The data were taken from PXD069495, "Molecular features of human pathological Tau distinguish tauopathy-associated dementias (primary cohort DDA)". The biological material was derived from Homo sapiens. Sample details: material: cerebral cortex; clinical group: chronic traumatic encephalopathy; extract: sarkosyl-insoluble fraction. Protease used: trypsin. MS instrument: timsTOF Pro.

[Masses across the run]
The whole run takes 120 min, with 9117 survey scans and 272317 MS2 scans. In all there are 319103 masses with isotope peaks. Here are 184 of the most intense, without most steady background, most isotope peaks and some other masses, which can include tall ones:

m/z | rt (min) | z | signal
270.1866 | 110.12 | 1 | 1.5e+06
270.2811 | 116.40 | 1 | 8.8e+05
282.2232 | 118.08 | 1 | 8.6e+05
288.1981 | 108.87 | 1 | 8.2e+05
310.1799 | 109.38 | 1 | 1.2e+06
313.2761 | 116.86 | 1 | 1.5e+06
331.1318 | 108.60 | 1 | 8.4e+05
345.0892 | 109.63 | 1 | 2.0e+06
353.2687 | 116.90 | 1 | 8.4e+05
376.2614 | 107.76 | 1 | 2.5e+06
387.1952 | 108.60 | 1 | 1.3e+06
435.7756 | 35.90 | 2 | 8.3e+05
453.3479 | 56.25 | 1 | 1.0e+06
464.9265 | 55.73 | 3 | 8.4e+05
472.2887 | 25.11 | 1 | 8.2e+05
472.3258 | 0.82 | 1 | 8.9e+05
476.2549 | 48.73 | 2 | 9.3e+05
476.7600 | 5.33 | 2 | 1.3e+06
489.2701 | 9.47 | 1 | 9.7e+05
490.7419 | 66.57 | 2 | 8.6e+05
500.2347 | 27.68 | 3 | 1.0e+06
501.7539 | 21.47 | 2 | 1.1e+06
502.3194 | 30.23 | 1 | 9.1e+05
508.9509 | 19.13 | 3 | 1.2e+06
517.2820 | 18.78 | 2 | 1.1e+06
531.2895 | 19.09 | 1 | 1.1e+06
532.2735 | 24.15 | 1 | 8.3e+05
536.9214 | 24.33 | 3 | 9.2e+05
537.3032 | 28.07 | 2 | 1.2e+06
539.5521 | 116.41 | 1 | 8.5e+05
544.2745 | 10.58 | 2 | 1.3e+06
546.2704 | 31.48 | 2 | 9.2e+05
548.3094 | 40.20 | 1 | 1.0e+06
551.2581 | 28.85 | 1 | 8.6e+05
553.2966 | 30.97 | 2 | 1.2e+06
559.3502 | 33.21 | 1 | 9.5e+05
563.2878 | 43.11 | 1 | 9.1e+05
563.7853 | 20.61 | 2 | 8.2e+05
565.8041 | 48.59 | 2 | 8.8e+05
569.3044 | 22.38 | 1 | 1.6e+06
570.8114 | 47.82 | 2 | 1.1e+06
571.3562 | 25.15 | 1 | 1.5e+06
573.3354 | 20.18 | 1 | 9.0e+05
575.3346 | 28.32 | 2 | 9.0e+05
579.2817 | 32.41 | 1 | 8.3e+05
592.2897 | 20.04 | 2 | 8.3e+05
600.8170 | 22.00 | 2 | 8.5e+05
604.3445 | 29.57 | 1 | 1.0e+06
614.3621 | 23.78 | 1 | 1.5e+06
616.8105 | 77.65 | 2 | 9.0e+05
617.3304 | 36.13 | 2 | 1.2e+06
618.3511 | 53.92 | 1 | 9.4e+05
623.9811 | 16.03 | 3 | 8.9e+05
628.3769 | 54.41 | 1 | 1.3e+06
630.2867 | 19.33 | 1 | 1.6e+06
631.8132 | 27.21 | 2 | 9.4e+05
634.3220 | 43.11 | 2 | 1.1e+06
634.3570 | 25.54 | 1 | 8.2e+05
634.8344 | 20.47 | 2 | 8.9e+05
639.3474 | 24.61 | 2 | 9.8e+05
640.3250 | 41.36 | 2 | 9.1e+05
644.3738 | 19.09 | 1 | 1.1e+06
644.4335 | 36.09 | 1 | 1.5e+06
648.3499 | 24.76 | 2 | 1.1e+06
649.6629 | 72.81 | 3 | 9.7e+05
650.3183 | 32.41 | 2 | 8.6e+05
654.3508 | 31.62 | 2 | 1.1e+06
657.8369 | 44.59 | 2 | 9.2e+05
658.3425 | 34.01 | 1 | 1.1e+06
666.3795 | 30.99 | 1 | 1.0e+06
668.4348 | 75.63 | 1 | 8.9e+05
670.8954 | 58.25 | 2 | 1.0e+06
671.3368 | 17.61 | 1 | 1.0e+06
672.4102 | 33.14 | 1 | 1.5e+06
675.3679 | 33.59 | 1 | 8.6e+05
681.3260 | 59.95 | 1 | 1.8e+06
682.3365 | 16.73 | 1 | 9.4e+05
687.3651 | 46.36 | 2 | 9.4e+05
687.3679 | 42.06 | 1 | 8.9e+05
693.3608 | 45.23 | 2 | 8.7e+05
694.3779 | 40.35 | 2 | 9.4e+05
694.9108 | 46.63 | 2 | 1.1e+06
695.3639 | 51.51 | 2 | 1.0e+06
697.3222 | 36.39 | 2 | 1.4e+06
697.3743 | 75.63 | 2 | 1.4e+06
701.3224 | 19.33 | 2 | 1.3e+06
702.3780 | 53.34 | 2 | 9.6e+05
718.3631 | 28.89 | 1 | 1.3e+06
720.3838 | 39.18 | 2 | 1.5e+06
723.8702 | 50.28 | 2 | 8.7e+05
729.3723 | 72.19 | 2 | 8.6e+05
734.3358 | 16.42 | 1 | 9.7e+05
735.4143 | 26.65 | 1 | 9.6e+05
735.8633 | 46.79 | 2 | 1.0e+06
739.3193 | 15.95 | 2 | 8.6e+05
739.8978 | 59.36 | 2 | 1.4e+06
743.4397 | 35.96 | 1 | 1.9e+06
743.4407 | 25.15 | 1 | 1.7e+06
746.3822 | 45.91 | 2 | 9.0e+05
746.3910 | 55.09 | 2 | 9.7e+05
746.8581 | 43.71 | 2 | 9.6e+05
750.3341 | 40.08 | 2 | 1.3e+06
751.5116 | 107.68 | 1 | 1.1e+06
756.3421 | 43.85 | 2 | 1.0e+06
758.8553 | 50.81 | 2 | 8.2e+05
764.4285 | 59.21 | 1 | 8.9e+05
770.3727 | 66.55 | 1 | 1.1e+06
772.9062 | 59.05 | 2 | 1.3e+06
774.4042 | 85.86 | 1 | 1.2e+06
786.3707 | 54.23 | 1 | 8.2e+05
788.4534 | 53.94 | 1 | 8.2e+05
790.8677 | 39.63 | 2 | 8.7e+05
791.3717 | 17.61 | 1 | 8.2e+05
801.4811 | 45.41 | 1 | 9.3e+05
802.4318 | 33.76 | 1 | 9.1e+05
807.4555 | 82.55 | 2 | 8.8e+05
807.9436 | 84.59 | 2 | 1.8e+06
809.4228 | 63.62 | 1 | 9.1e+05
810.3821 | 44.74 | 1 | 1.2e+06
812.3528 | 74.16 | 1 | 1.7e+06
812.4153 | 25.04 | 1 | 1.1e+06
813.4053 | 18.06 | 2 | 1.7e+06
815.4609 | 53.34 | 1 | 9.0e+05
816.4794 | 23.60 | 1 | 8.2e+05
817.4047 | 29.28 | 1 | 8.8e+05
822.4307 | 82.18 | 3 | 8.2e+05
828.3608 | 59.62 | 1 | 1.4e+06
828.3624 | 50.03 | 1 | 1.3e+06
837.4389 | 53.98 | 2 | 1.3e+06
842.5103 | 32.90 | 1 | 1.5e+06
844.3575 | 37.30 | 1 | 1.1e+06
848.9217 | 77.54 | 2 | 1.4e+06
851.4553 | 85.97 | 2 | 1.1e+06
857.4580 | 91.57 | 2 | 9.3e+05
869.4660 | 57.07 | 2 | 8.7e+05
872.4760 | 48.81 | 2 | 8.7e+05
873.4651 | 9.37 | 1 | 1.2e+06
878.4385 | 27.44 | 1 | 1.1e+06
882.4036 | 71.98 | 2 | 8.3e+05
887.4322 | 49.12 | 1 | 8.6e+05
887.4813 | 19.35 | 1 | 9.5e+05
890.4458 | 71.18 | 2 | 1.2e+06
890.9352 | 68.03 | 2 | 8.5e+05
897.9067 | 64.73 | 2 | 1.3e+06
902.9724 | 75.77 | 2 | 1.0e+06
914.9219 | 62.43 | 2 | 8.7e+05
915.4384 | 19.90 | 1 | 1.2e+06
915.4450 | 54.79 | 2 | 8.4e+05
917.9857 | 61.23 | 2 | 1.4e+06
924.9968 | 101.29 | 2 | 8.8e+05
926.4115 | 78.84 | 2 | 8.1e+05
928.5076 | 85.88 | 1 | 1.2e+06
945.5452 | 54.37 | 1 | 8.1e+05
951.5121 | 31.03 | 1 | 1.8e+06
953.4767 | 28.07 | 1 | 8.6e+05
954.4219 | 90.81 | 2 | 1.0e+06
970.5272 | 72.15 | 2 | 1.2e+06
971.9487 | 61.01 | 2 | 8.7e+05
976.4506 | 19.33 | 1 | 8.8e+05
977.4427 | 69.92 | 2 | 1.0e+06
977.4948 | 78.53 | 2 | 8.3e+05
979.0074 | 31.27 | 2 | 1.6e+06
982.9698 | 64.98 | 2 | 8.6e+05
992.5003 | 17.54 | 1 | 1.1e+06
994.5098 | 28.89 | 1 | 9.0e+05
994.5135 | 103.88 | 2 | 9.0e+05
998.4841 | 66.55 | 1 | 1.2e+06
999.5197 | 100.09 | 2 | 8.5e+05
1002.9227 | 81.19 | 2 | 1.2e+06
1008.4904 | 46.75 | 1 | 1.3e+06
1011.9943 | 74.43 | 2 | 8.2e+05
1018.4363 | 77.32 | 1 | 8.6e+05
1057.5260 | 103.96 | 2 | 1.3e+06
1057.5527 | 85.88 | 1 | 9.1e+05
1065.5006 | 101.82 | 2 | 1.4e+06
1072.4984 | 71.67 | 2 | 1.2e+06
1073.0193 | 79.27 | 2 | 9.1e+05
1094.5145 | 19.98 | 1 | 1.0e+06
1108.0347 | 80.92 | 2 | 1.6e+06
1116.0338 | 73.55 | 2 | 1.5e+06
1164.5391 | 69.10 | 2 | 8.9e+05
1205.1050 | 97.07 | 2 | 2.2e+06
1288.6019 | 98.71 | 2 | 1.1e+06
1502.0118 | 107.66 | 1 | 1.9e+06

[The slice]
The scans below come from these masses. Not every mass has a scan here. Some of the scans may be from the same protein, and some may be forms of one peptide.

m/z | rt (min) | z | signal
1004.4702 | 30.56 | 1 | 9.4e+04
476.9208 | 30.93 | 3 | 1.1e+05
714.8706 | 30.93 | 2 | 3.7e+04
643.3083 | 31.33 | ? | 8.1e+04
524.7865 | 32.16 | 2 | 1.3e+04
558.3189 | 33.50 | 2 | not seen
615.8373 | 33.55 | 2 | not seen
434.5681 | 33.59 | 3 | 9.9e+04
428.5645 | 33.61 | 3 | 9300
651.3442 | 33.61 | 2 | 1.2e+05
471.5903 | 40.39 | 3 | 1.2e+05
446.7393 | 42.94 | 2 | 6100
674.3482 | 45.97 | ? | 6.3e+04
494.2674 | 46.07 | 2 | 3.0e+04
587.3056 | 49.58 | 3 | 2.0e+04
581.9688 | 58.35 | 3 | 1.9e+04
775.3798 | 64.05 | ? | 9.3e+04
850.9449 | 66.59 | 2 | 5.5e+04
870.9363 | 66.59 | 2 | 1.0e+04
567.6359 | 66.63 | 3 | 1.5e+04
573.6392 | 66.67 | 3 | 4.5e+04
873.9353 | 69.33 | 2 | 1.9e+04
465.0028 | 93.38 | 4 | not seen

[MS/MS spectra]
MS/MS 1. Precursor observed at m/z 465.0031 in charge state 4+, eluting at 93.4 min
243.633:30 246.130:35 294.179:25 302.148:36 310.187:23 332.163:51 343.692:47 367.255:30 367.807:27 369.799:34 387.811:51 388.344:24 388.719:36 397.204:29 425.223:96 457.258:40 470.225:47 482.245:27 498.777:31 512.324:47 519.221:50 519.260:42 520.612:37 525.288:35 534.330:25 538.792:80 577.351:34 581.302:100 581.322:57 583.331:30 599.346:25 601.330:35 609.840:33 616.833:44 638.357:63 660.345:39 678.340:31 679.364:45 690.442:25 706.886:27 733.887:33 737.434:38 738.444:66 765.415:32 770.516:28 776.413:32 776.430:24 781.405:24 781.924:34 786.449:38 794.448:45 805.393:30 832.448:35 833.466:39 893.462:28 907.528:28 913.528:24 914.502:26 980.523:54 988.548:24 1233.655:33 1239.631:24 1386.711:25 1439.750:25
Rank 1: ISPFGHGLRPVDVGFMK (fairly confident, 90%)
Protein: Septin-5 (SEPTIN5, Q99719)
Fragment assignments:
425.22 y3
332.16 internal SPF
520.61 y14 3+
601.33 y11-NH3 2+
609.84 y11 2+
678.34 b7-H2O
482.25 y4
706.89 y13 2+

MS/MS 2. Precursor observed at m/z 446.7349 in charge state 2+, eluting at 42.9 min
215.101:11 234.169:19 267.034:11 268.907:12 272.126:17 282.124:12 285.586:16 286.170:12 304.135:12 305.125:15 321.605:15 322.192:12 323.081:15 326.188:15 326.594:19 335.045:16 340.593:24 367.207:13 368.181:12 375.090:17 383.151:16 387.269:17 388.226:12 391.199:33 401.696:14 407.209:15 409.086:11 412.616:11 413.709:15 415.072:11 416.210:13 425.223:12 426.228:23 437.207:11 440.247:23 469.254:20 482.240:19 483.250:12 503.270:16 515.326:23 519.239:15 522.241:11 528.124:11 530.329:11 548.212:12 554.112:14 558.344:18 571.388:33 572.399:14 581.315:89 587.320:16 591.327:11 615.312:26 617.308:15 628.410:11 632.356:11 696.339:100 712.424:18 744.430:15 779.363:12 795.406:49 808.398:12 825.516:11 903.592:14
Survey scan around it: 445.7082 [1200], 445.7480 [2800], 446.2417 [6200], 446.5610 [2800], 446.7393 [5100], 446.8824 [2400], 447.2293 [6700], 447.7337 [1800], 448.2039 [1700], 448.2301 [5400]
Rank 1: PVDVGFMK (confident, 99%)
Protein: Septin-5 (SEPTIN5, Q99719)
Fragment assignments:
696.34 y6
581.32 y5
795.41 y7
615.31 b6
482.24 y4
272.13 internal DVG
587.32 a6
407.21 y3-H2O
425.22 y3

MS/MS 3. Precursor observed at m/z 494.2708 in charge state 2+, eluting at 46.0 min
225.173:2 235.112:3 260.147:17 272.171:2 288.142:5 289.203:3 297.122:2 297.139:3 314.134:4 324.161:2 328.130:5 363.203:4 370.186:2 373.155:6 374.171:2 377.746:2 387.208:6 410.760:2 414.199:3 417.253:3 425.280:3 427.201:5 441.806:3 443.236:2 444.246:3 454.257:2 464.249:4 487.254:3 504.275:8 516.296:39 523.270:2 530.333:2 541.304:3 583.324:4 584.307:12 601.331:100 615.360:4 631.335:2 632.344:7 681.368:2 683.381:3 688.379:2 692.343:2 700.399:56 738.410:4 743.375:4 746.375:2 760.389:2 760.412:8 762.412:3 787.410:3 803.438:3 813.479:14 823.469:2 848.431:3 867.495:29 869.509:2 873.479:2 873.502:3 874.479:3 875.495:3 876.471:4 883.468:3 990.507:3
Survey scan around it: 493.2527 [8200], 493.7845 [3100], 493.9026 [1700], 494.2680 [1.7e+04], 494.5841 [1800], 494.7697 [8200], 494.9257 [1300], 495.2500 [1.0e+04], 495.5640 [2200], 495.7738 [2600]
Rank 1: C(pam)LVPSEIR (confident, 99%)
Protein: Septin-5 (SEPTIN5, Q99719)
Fragment assignments:
601.33 y5
700.40 y6
260.15 a2
813.48 y7
584.31 y5-NH3
504.28 y4
387.21 b3
288.14 b2
314.13 internal PSE
583.32 y5-H2O
487.25 y4-NH3
417.25 y3
683.38 y6-NH3

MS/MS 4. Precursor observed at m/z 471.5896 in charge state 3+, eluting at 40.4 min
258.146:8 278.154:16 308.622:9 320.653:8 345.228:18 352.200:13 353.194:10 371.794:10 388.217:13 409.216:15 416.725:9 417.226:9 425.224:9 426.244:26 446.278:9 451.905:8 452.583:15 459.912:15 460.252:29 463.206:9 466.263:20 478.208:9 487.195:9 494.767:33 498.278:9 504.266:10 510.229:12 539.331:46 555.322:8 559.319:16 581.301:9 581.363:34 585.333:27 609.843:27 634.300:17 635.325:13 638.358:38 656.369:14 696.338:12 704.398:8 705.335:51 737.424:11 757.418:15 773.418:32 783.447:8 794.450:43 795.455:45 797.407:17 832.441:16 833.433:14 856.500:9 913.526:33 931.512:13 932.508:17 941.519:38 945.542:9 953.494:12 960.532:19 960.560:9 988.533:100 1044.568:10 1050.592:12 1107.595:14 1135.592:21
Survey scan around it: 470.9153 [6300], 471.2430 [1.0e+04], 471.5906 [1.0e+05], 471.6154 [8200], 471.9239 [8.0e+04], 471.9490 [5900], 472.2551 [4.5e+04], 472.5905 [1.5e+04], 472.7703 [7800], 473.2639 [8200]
Compared with scan 2, this peptide measures about 520.29 Da heavier. The peaks in common include that scan's y3, y5 and y6. Shifted by that mass: scan 2's b6 to 1135.59 (b11 here).
Rank 1: GHGLRPVDVGFMK (fairly confident, 95%)
Protein: Septin-5 (SEPTIN5, Q99719)
Fragment assignments:
988.53 b10
494.77 b10 2+
609.84 y11 2+
1135.59 b11
466.26 b9 2+
960.53 a10
832.44 b8
278.15 y2
452.58 y12 3+
931.51 b9
696.34 y6
504.27 b5-NH3
416.73 b8 2+
417.23 b8 2+ iso1
581.30 y5
425.22 y3

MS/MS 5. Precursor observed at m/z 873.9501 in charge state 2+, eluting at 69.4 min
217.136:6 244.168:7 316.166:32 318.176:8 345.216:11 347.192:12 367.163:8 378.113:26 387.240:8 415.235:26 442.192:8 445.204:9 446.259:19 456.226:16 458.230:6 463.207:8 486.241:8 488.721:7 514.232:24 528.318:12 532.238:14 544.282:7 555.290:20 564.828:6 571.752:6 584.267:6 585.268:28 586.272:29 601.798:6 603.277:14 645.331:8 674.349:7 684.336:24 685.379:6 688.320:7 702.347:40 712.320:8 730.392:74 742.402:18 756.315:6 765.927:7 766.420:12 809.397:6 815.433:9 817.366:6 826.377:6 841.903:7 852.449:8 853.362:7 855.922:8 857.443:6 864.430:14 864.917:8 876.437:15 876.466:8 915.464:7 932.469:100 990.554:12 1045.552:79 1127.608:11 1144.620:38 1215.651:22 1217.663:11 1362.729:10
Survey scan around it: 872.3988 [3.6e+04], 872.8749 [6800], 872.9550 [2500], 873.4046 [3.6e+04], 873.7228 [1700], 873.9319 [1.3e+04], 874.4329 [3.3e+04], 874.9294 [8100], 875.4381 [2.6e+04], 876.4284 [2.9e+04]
Rank 1: ESAPFAVIGS(fo)NTVVEAK (tentative, 60%); ESAPFAVIGSNT(fo)VVEAK (doubtful, 25%)
Too few site-determining ions to place the modification firmly.
Protein: Septin-5 (SEPTIN5, Q99719)
Fragment assignments (best match):
932.47 y9
1045.55 y10
730.39 y14 2+
702.35 b7
1144.62 y11
316.17 internal APF
585.27 b6-H2O
415.24 internal PFAV
684.34 b7-H2O
514.23 b5-H2O
1215.65 y12
446.26 y4
742.40 y7-H2O
603.28 b6
532.24 b5
528.32 internal PFAVI
347.19 y3
1127.61 y11-NH3
1362.73 y13
815.43 b8
367.16 b4-H2O
674.35 a7
857.44 y8-H2O
458.23 y9-NH3 2+

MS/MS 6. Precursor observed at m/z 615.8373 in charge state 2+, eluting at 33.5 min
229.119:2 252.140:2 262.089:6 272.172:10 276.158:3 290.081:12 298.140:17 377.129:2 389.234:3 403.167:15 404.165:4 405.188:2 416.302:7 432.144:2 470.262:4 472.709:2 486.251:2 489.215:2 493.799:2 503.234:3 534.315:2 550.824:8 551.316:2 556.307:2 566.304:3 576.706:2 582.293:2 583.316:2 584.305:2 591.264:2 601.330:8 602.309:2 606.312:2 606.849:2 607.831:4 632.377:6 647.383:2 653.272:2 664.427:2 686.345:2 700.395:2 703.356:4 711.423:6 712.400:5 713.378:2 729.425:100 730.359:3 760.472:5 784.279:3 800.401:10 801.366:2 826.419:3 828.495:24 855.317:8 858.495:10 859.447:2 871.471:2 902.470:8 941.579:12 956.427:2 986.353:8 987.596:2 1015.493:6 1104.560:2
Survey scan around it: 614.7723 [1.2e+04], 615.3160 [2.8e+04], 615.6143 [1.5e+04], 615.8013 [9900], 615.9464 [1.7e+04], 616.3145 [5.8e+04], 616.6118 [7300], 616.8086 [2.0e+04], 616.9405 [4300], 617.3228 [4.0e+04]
Rank 1: DC(pam)LVPSEIRK (confident, 99%)
Protein: Septin-5 (SEPTIN5, Q99719)
Fragment assignments:
729.43 y6
828.50 y7
403.17 b3
941.58 y8
290.08 b2
416.30 y3
632.38 y5
711.42 y6-H2O
262.09 a2
712.40 y6-NH3

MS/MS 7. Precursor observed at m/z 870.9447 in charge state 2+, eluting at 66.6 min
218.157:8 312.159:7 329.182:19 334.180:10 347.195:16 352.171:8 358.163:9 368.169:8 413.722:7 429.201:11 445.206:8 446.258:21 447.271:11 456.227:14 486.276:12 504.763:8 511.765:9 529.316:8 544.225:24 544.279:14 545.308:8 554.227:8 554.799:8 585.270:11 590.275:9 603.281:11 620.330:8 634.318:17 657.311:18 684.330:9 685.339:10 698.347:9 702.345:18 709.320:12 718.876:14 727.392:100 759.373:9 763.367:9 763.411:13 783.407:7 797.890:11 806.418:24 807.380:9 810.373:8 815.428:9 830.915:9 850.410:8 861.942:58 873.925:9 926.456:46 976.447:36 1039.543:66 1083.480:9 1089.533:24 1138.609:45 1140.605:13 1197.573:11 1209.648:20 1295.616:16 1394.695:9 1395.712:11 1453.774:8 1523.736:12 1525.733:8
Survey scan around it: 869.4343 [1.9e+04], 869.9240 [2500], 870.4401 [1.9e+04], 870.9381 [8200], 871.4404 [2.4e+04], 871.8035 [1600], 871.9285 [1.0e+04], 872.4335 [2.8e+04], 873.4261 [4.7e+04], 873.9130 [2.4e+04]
Rank 1: not identified

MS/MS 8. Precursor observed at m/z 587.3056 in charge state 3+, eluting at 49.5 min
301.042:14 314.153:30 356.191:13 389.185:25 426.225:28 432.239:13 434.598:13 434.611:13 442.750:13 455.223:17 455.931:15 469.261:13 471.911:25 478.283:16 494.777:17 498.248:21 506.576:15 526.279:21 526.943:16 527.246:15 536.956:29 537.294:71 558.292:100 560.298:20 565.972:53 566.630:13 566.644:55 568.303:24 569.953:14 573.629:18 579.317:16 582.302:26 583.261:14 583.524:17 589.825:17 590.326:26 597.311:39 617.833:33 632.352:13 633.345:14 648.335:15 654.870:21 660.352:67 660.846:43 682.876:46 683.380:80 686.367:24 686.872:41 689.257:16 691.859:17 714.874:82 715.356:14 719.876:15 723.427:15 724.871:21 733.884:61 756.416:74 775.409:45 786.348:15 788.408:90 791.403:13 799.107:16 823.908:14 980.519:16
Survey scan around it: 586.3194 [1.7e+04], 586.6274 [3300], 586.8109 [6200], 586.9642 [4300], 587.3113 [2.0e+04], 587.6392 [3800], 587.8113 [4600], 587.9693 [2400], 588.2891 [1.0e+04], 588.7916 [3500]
Rank 1: SPFGHGLRPVDVGFM(ox)K (confident, 99%)
Protein: Septin-5 (SEPTIN5, Q99719)
Fragment assignments:
558.29 y15 3+
788.41 y14 2+
714.87 y13 2+
756.42 y14-CH4SO 2+
660.35 b13 2+
733.88 b14 2+
565.97 precursor-CH4SO 3+
682.88 y13-CH4SO 2+
597.31 y5
617.83 y11 2+
314.15 b3-H2O
582.30 b11 2+
389.19 b4
686.37 y12 2+
724.87 b14-H2O 2+
648.34 y6-CH4SO
583.26 b6

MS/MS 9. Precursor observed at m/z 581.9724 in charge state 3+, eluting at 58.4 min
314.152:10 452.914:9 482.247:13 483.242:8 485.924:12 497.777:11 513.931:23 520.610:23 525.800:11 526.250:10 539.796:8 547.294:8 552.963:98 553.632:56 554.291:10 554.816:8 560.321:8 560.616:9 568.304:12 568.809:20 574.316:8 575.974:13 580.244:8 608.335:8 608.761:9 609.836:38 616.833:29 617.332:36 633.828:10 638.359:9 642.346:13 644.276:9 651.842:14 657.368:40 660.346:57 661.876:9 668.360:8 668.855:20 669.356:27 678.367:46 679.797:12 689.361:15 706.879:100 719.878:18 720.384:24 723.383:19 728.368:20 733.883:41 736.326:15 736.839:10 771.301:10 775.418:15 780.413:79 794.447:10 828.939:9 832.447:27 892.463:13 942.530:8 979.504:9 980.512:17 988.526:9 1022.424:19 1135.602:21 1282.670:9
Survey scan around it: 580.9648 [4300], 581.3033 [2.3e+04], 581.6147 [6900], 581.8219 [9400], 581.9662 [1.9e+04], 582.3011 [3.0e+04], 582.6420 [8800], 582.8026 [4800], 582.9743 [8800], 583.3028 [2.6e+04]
Against scan 8, this peptide measures about 16.00 Da lighter. The peaks in common include that scan's b13 2+ and b14 2+. Moved by the same mass, divided by the ion's charge: scan 8's y11 2+ to 609.84, y12 2+ to 678.37, y13 2+ to 706.88, y14 2+ to 780.41, y15 3+ to 552.96.
Rank 1: SPFGHGLRPVDVGFMK (confident, 99%)
Protein: Septin-5 (SEPTIN5, Q99719)
Fragment assignments:
706.88 y13 2+
552.96 y15 3+
780.41 y14 2+
660.35 b13 2+
678.37 y12 2+
733.88 b14 2+
609.84 y11 2+
669.36 y12-H2O 2+
520.61 y14 3+
482.25 y4
892.46 y8
575.97 precursor-H2O 3+
314.15 b3-H2O
828.94 y15 2+

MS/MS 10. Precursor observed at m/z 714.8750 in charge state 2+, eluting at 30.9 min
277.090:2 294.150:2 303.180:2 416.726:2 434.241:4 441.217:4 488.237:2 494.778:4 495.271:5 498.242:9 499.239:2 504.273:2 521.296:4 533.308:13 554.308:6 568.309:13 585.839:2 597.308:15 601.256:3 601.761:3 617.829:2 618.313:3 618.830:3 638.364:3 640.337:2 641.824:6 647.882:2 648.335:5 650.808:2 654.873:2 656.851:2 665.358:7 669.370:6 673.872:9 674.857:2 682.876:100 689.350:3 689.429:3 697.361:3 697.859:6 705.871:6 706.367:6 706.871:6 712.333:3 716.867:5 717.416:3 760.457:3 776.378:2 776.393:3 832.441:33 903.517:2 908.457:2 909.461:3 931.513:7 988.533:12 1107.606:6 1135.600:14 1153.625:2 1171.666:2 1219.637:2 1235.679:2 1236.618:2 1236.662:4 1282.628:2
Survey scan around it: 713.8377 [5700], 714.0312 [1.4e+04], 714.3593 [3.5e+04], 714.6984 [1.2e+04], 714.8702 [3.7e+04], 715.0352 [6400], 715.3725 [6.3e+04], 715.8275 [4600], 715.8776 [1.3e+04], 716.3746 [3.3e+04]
Relative to scan 4, the neutral mass is about 15.99 Da heavier. The peaks in common include that scan's b8, b8 2+, b9, b10, b10 2+ and b11. Moved by the same mass, divided by the ion's charge: scan 4's y2 to 294.15, y3 to 441.22, y6 to 712.33, y11 2+ to 617.83.
Rank 1: GHGLRPVDVGFM(ox)K (confident, 99%)
Protein: Septin-5 (SEPTIN5, Q99719)
Fragment assignments:
682.88 precursor-CH4SO 2+
832.44 b8
597.31 y5
1135.60 b11
568.31 b11 2+
533.31 y5-CH4SO
988.53 b10
498.24 y4
931.51 b9
641.82 b12 2+
706.37 precursor-NH3 2+
706.87 precursor-NH3 2+ iso1
1107.61 a11
705.87 precursor-H2O 2+
648.34 y6-CH4SO
494.78 b10 2+
521.30 b5
441.22 y3
434.24 y4-CH4SO
717.42 b7
712.33 y6
617.83 y11 2+
903.52 a9
294.15 y2
908.46 y8
504.27 b5-NH3
416.73 b8 2+
585.84 y11-CH4SO 2+
1282.63 b12

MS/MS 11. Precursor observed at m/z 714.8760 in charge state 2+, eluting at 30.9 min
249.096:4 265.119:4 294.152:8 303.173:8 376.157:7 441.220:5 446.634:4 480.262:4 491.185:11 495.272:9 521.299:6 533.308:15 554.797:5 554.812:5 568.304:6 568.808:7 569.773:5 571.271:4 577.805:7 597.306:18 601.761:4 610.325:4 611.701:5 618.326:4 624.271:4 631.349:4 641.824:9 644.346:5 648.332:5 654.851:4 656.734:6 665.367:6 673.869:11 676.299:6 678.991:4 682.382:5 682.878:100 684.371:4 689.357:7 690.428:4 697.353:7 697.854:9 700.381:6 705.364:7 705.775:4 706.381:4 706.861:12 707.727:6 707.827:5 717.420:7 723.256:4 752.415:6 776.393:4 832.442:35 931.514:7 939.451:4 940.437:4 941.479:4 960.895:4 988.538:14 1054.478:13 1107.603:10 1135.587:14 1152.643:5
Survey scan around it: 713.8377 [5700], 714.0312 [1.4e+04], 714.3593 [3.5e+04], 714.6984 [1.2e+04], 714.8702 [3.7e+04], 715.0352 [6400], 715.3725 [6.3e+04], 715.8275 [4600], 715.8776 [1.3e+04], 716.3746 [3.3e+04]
Same precursor as scan 10 and at about the same time. The peaks in common include scan 10's b9, b10, b11, b11 2+, b12 2+, y2, y3 and y5.
Rank 1: GHGLRPVDVGFM(ox)K (confident, 99%)
Protein: Septin-5 (SEPTIN5, Q99719)
Fragment assignments:
682.88 precursor-CH4SO 2+
832.44 b8
597.31 y5
533.31 y5-CH4SO
988.54 b10
1135.59 b11
1107.60 a11
641.82 b12 2+
294.15 y2
568.81 b11 2+ iso1
717.42 b7
931.51 b9
568.30 b11 2+
700.38 b7-NH3
521.30 b5
441.22 y3

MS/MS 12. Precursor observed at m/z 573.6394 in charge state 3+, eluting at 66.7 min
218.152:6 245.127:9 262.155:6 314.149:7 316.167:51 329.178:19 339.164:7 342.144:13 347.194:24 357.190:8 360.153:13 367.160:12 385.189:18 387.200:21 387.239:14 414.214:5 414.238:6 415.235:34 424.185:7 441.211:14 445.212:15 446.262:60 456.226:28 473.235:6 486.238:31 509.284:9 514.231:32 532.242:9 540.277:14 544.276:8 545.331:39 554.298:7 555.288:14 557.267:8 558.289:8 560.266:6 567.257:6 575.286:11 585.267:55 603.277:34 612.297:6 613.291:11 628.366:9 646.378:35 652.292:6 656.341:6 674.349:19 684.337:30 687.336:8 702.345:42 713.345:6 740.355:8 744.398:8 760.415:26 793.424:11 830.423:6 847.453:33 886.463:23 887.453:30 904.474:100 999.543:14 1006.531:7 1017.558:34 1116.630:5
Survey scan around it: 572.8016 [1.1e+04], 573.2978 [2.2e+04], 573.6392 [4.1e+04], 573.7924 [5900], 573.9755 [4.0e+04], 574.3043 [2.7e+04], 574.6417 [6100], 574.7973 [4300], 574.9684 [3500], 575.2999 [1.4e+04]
Rank 1: ESAPFAVIGSNTVVEAK (confident, 99%)
Protein: Septin-5 (SEPTIN5, Q99719)
Fragment assignments:
904.47 y9
446.26 y4
585.27 b6-H2O
316.17 internal APF
702.35 b7
545.33 y5
646.38 y6
603.28 b6
1017.56 y10
415.24 internal PFAV
847.45 y8
514.23 b5-H2O
684.34 b7-H2O
887.45 y9-NH3
760.42 y7
347.19 y3
886.46 y9-H2O
387.20 internal APFA
674.35 a7
999.54 y10-H2O
360.15 internal GSNT
367.16 b4-H2O
575.29 a6
532.24 b5
245.13 internal PF
509.28 y10 2+
628.37 y6-H2O
830.42 y8-NH3
218.15 y2
414.24 internal NTVV
1116.63 y11

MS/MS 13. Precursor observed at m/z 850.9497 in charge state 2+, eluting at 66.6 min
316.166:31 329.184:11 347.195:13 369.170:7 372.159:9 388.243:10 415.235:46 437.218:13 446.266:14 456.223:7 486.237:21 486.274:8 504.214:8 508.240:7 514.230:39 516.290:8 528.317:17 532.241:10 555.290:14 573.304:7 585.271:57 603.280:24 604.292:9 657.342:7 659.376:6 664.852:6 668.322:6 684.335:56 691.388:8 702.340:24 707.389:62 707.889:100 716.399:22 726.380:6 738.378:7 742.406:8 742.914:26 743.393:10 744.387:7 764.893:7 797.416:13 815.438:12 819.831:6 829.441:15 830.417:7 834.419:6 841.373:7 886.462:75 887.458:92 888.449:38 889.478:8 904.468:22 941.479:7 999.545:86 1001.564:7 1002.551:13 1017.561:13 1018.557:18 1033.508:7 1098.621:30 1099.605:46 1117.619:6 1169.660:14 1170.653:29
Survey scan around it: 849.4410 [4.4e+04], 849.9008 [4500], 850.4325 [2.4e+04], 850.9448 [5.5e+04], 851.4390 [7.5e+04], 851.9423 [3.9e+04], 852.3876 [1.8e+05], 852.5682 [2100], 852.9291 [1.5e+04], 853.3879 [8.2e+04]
Against scan 12, this peptide measures about 18.01 Da lighter. Shared peaks include that scan's b5, b6, b7, y3 and y4. Shifted by that mass: that scan's y7 to 742.41, y8 to 829.44, y9 to 886.46, y10 to 999.55, y11 to 1098.62.
Rank 1: ESAPFAVIGSNT(-h2o)VVEAK (tentative, 55%); ESAPFAVIGS(-h2o)NTVVEAK (doubtful, 35%)
Too few site-determining ions to place the modification firmly.
Protein: Septin-5 (SEPTIN5, Q99719)
Fragment assignments (best match):
707.89 y14 2+ iso1
999.55 y10
886.46 y9
707.39 y14 2+
585.27 b6-H2O
684.34 b7-H2O
415.24 internal PFAV
514.23 b5-H2O
316.17 internal APF
1098.62 y11
742.91 y15 2+
603.28 b6
702.34 b7
528.32 internal PFAVI
829.44 y8
446.27 y4
1169.66 y12
347.20 y3
797.42 b8-H2O
815.44 b8
329.18 y3-H2O
532.24 b5
742.41 y7
941.48 b10-H2O

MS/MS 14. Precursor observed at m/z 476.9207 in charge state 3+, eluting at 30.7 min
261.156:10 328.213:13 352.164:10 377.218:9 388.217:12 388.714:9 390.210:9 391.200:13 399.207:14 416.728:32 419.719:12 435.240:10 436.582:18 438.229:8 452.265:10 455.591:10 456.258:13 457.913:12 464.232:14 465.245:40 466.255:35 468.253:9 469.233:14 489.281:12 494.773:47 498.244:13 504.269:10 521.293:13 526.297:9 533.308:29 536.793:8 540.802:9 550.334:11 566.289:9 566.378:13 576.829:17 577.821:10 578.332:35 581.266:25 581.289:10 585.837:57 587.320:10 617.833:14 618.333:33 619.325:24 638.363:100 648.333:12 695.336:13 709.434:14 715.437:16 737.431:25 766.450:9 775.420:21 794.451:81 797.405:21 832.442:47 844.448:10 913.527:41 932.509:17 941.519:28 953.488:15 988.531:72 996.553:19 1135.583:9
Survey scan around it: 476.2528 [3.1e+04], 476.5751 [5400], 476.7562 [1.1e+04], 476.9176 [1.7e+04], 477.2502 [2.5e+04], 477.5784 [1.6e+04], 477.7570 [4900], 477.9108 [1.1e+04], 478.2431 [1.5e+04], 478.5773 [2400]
The same neutral mass as scan 11, at another charge and at about the same time. Recurring here: scan 11's b5, b8, b10 and b11.
Rank 1: GHGLRPVDVGFM(ox)K (fairly confident, 95%)
Protein: Septin-5 (SEPTIN5, Q99719)
Fragment assignments:
988.53 b10
585.84 y11-CH4SO 2+
494.77 b10 2+
832.44 b8
466.26 b9 2+
416.73 b8 2+
533.31 y5-CH4SO
617.83 y11 2+
521.29 b5
498.24 y4
457.91 y12 3+
648.33 y6-CH4SO
261.16 b5 2+
504.27 b5-NH3
377.22 y3-CH4SO
1135.58 b11
468.25 internal RPVD

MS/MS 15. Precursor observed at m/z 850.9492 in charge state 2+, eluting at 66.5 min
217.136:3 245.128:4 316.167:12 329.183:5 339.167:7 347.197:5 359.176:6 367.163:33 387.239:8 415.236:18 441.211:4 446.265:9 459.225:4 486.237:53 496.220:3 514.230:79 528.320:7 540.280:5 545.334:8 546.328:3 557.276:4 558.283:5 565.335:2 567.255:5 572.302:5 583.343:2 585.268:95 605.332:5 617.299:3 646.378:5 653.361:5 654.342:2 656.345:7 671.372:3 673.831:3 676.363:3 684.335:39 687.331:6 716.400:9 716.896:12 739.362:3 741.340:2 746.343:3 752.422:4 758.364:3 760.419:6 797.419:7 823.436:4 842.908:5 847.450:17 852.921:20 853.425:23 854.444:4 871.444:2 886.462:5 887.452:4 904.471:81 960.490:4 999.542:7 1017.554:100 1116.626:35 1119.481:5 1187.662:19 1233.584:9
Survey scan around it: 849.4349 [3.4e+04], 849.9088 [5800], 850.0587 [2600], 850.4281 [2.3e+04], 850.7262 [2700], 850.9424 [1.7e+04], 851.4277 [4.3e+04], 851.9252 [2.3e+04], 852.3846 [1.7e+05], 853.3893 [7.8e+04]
Against scan 12, this peptide measures about 18.01 Da lighter. The peaks in common include scan 12's y4, y5, y6, y7, y8, y9, y10 and y11. Shifted by that mass: that scan's b5 to 514.23, b6 to 585.27, b7 to 684.34.
Rank 1: (pyro)-ESAPFAVIGSNTVVEAK (leaning, 75%)
Protein: Septin-5 (SEPTIN5, Q99719), if the peptide is right
Fragment assignments:
1017.55 y10
585.27 b6
904.47 y9
514.23 b5
486.24 a5
684.34 b7
1116.63 y11
367.16 b4
1187.66 y12
415.24 internal PFAV
847.45 y8
716.90 y14 2+ iso1
316.17 internal APF
716.40 y14 2+
446.27 y4
545.33 y5
528.32 internal PFAVI
797.42 b8
339.17 a4
656.35 a7
999.54 y10-H2O
760.42 y7
329.18 y3-H2O
646.38 y6
347.20 y3
886.46 y9-H2O
567.26 b6-H2O
245.13 internal PF
887.45 y9-NH3
557.28 a6
854.44 b9
217.14 internal PF-CO
496.22 b5-H2O

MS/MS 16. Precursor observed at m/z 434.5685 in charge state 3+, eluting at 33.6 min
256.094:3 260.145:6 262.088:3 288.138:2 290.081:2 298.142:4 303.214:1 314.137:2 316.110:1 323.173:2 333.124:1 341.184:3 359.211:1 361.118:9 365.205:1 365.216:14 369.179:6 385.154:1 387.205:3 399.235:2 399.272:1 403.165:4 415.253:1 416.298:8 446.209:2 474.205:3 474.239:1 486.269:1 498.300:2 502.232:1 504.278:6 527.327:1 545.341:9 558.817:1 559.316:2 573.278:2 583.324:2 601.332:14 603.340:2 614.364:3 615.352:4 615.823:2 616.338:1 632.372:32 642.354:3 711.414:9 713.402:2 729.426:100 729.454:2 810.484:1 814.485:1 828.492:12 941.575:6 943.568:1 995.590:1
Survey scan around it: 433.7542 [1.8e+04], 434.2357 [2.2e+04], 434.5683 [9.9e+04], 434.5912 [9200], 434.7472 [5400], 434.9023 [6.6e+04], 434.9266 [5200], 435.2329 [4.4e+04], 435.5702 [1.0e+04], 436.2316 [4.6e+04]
Against scan 6, the neutral mass is about 71.02 Da heavier. The peaks in common include that scan's y3, y5, y6, y7 and y8.
Rank 1: ADC(pam)LVPSEIRK (confident, 99%)
Protein: Septin-5 (SEPTIN5, Q99719)
Fragment assignments:
729.43 y6
632.37 y5
365.22 y6 2+
828.49 y7
361.12 b3
545.34 y4
711.41 y6-H2O
416.30 y3
260.15 internal C(pam)L-CO
941.58 y8
615.35 y5-NH3
403.17 internal DC(pam)L
474.21 b4
387.21 internal C(pam)LV
614.36 y5-H2O
262.09 internal DC(pam)-CO
290.08 internal DC(pam)
288.14 internal C(pam)L
583.32 internal PSEIR
446.21 a4
314.14 internal PSE
615.82 y10 2+
399.24 internal EIR
333.12 a3
527.33 y4-H2O
810.48 y7-H2O
486.27 internal SEIR
399.27 y3-NH3
303.21 y2
502.23 internal DC(pam)LV

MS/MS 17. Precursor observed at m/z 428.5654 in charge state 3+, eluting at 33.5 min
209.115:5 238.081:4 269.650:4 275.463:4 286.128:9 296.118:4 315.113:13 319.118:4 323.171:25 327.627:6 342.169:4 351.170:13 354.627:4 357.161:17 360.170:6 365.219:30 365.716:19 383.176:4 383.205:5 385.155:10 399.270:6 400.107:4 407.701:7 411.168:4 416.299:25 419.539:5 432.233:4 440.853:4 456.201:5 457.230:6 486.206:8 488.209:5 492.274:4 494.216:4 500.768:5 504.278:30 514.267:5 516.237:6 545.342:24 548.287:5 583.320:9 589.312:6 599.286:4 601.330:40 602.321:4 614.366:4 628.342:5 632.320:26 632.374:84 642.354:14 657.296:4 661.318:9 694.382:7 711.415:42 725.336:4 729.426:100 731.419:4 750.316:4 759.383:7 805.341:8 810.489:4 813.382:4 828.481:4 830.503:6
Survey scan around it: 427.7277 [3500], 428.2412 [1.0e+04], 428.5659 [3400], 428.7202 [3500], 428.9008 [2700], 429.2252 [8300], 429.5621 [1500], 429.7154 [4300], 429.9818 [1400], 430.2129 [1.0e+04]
Rank 1: no reliable match

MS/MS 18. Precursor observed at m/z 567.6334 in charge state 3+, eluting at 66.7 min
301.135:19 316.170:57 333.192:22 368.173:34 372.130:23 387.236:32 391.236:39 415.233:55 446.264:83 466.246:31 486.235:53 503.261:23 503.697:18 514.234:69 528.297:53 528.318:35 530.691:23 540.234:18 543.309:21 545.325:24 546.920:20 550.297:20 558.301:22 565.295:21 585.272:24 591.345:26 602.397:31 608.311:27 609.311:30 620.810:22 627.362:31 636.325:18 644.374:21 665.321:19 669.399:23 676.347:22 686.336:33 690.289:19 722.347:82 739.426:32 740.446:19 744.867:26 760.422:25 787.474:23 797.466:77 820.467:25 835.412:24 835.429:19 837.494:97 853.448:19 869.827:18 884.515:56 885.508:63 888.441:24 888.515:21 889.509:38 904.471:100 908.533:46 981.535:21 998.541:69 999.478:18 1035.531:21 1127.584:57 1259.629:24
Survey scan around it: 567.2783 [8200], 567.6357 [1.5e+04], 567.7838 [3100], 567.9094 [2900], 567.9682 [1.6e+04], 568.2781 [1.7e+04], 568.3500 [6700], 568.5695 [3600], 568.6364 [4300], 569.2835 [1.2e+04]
Rank 1: TIVEMENSGLVHMLK (fairly confident, 90%)
Fragment assignments:
797.47 y7
998.54 y9
1127.58 y10
528.30 y4
391.24 y3
368.17 internal VHM
627.36 y5
620.81 y11-H2O 2+
740.45 y6

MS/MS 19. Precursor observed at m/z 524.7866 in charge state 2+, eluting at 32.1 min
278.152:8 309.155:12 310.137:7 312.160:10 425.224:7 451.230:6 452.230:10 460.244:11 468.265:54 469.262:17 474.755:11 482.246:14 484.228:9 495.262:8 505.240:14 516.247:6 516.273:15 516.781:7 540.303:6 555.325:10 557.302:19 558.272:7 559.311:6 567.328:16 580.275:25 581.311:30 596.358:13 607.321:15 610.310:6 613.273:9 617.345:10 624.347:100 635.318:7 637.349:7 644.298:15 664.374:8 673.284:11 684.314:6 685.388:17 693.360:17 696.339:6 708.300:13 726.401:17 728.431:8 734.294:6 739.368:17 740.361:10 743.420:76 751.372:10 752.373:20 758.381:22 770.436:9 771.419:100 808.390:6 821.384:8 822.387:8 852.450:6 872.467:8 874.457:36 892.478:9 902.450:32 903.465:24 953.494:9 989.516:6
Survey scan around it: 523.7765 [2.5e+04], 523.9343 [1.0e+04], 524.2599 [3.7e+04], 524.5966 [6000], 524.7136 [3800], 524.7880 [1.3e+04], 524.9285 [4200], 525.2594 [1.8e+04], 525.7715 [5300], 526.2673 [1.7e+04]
Against scan 2, the neutral mass is about 156.10 Da heavier. The peaks in common include scan 2's y3, y4, y5 and y6. Moved by the same mass: scan 2's b6 to 771.42 (b7 here).
Rank 1: RPVDVGFMK (confident, 99%)
Protein: Septin-5 (SEPTIN5, Q99719)
Fragment assignments:
771.42 b7
624.35 b6
743.42 a7
468.27 b4
874.46 y8-H2O
902.45 b8
581.31 y5
567.33 b5
516.27 precursor-NH3 2+
607.32 b6-NH3
482.25 y4
596.36 a6
278.15 y2
425.22 y3
451.23 b4-NH3
696.34 y6

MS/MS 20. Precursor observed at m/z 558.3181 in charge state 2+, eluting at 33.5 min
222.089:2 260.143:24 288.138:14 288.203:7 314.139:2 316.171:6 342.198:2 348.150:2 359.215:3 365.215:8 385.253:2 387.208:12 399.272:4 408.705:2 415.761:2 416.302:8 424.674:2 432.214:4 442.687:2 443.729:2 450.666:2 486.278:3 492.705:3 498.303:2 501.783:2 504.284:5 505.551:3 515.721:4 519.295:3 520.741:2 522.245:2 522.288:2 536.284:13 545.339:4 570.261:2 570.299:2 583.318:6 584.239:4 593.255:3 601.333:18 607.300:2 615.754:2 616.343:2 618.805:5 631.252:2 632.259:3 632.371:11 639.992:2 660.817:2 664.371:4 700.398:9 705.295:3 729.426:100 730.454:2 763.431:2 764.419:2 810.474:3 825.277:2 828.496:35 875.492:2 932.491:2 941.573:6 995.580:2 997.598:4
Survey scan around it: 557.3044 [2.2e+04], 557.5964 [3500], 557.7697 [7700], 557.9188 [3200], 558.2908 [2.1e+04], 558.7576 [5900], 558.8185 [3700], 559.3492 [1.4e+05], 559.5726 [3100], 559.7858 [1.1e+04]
Compared with scan 6, the neutral mass is about 115.04 Da lighter. Recurring here: scan 6's y3, y5, y6, y7 and y8.
Rank 1: C(pam)LVPSEIRK (confident, 99%)
Protein: Septin-5 (SEPTIN5, Q99719)
Fragment assignments:
729.43 y6
828.50 y7
260.14 a2
288.14 b2
387.21 b3
632.37 y5
365.22 y6 2+
416.30 y3
583.32 internal PSEIR
941.57 y8
545.34 y4
399.27 y3-NH3
359.22 a3
810.47 y7-H2O

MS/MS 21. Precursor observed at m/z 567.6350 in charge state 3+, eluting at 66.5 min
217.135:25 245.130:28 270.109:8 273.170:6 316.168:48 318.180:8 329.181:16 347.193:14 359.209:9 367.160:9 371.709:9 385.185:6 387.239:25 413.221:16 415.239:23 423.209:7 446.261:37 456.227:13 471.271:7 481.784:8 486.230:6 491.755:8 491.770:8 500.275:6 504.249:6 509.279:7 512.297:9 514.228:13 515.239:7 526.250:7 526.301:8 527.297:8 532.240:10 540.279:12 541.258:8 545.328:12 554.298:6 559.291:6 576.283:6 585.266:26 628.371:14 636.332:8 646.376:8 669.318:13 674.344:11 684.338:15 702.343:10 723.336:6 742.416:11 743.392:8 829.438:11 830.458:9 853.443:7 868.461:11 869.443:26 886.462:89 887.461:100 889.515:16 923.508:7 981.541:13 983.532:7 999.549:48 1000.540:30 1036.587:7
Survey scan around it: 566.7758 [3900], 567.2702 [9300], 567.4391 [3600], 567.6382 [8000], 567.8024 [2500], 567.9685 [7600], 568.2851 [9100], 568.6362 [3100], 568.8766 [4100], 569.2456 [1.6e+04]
Rank 1: ESAPFAVIGS(-h2o)NTVVEAK (tentative, 45%); ESAPFAVIGSNT(-h2o)VVEAK (tentative, 40%)
Too few site-determining ions to place the modification firmly.
Protein: Septin-5 (SEPTIN5, Q99719)
Fragment assignments (best match):
887.46 y9 iso1
886.46 y9
999.55 y10
316.17 internal APF
446.26 y4
245.13 internal PF
585.27 b6-H2O
869.44 y9-NH3
217.14 internal PF-CO
329.18 y3-H2O
684.34 b7-H2O
628.37 y6-H2O
347.19 y3
514.23 b5-H2O
981.54 y10-H2O
545.33 y5
829.44 y8
868.46 y9-H2O
742.42 y7-H2O
702.34 b7
532.24 b5
371.71 y7-H2O 2+
367.16 b4-H2O
318.18 internal FAV
270.11 b3-H2O
743.39 y7-NH3
646.38 y6
273.17 y5 2+
500.28 y10 2+

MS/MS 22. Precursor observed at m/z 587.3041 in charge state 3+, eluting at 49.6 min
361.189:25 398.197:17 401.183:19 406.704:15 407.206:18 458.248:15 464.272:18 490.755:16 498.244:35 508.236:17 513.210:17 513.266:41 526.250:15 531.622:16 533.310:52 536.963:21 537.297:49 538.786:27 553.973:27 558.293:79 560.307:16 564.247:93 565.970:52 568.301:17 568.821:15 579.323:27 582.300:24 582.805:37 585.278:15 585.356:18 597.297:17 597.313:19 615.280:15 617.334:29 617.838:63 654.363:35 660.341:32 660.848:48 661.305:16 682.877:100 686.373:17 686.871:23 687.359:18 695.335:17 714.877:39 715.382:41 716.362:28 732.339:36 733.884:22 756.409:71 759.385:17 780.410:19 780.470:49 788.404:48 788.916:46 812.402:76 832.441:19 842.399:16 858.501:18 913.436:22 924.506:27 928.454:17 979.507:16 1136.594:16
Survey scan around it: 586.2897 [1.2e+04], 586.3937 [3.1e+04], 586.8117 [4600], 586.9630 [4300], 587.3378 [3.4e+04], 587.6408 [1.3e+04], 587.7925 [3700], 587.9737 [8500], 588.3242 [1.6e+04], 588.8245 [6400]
The same precursor as scan 8 and at about the same time. Recurring here: that scan's b13 2+, b14 2+, y5, y11 2+, y12 2+, y13 2+, y14 2+ and y15 3+.
Rank 1: SPFGHGLRPVDVGFM(ox)K (confident, 99%)
Protein: Septin-5 (SEPTIN5, Q99719)
Fragment assignments:
682.88 y13-CH4SO 2+
558.29 y15 3+
756.41 y14-CH4SO 2+
617.84 y11 2+
565.97 precursor-CH4SO 3+
533.31 y5-CH4SO
788.40 y14 2+
660.85 b13 2+ iso1
715.38 y13 2+ iso1
714.88 y13 2+
498.24 y4
660.34 b13 2+
582.30 b11 2+
686.87 y12 2+ iso1
733.88 b14 2+
597.31 y5
508.24 b5-H2O
686.37 y12 2+
526.25 b5

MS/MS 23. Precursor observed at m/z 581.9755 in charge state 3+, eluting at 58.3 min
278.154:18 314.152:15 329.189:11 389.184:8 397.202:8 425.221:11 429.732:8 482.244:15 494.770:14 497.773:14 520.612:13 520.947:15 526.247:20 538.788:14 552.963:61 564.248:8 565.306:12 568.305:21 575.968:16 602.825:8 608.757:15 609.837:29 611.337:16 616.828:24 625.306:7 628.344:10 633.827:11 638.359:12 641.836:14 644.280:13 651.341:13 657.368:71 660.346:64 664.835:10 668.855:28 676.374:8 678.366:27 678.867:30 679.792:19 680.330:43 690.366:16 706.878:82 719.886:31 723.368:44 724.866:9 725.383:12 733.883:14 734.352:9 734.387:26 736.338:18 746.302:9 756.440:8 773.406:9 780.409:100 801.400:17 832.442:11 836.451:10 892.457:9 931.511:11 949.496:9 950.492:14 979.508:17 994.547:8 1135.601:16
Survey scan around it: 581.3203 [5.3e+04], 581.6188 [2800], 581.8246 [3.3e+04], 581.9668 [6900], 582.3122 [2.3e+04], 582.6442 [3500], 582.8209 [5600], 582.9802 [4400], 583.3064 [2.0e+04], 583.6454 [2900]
Same precursor as scan 9 and at about the same time. The peaks in common include that scan's y4, y8, y11 2+, y12 2+, y13 2+, y14 2+, y14 3+ and y15 3+.
Rank 1: SPFGHGLRPVDVGFMK (confident, 99%)
Protein: Septin-5 (SEPTIN5, Q99719)
Fragment assignments:
780.41 y14 2+
706.88 y13 2+
660.35 b13 2+
552.96 y15 3+
678.87 y12 2+ iso1
609.84 y11 2+
678.37 y12 2+
526.25 b5
278.15 y2
575.97 precursor-H2O 3+
314.15 b3-H2O
520.95 y14 3+ iso1
482.24 y4
733.88 b14 2+
651.34 b13-H2O 2+
520.61 y14 3+
425.22 y3
724.87 b14-H2O 2+
949.50 b9
892.46 y8
389.18 b4

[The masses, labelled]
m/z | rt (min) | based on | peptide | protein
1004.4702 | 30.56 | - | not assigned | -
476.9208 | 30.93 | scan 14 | GHGLRPVDVGFM(ox)K | SEPTIN5
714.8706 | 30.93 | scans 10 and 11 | GHGLRPVDVGFM(ox)K | SEPTIN5
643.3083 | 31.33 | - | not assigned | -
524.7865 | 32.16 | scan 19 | RPVDVGFMK | SEPTIN5
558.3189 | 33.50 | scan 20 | C(pam)LVPSEIRK | SEPTIN5
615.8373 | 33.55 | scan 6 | DC(pam)LVPSEIRK | SEPTIN5
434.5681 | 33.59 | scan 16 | ADC(pam)LVPSEIRK | SEPTIN5
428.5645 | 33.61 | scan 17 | not assigned | -
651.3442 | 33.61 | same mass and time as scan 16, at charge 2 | ADC(pam)LVPSEIRK | SEPTIN5
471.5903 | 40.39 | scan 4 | GHGLRPVDVGFMK | SEPTIN5
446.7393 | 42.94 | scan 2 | PVDVGFMK | SEPTIN5
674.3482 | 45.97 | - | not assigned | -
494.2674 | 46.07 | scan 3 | C(pam)LVPSEIR | SEPTIN5
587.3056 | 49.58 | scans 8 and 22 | SPFGHGLRPVDVGFM(ox)K | SEPTIN5
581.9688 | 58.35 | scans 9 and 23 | SPFGHGLRPVDVGFMK | SEPTIN5
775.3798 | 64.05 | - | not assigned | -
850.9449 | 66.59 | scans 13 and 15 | (pyro)-ESAPFAVIGSNTVVEAK (uncertain) | SEPTIN5, if the peptide is right
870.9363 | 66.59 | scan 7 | not assigned | -
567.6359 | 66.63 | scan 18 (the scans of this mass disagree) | TIVEMENSGLVHMLK | -
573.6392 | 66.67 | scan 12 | ESAPFAVIGSNTVVEAK | SEPTIN5
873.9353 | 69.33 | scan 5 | ESAPFAVIGS(fo)NTVVEAK (site uncertain) | SEPTIN5
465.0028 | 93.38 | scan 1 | ISPFGHGLRPVDVGFMK | SEPTIN5

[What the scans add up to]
- Scans 1, 2, 3, 4, 5, 6, 8, 9, 10, 11, 12, 13, 14, 16, 19, 20, 21, 22 and 23: 10 peptides of Septin-5 (SEPTIN5, Q99719). These scans cover residues 160-176, 191-201 and 240-256 of its 369 residues. Scan 15 may belong here too.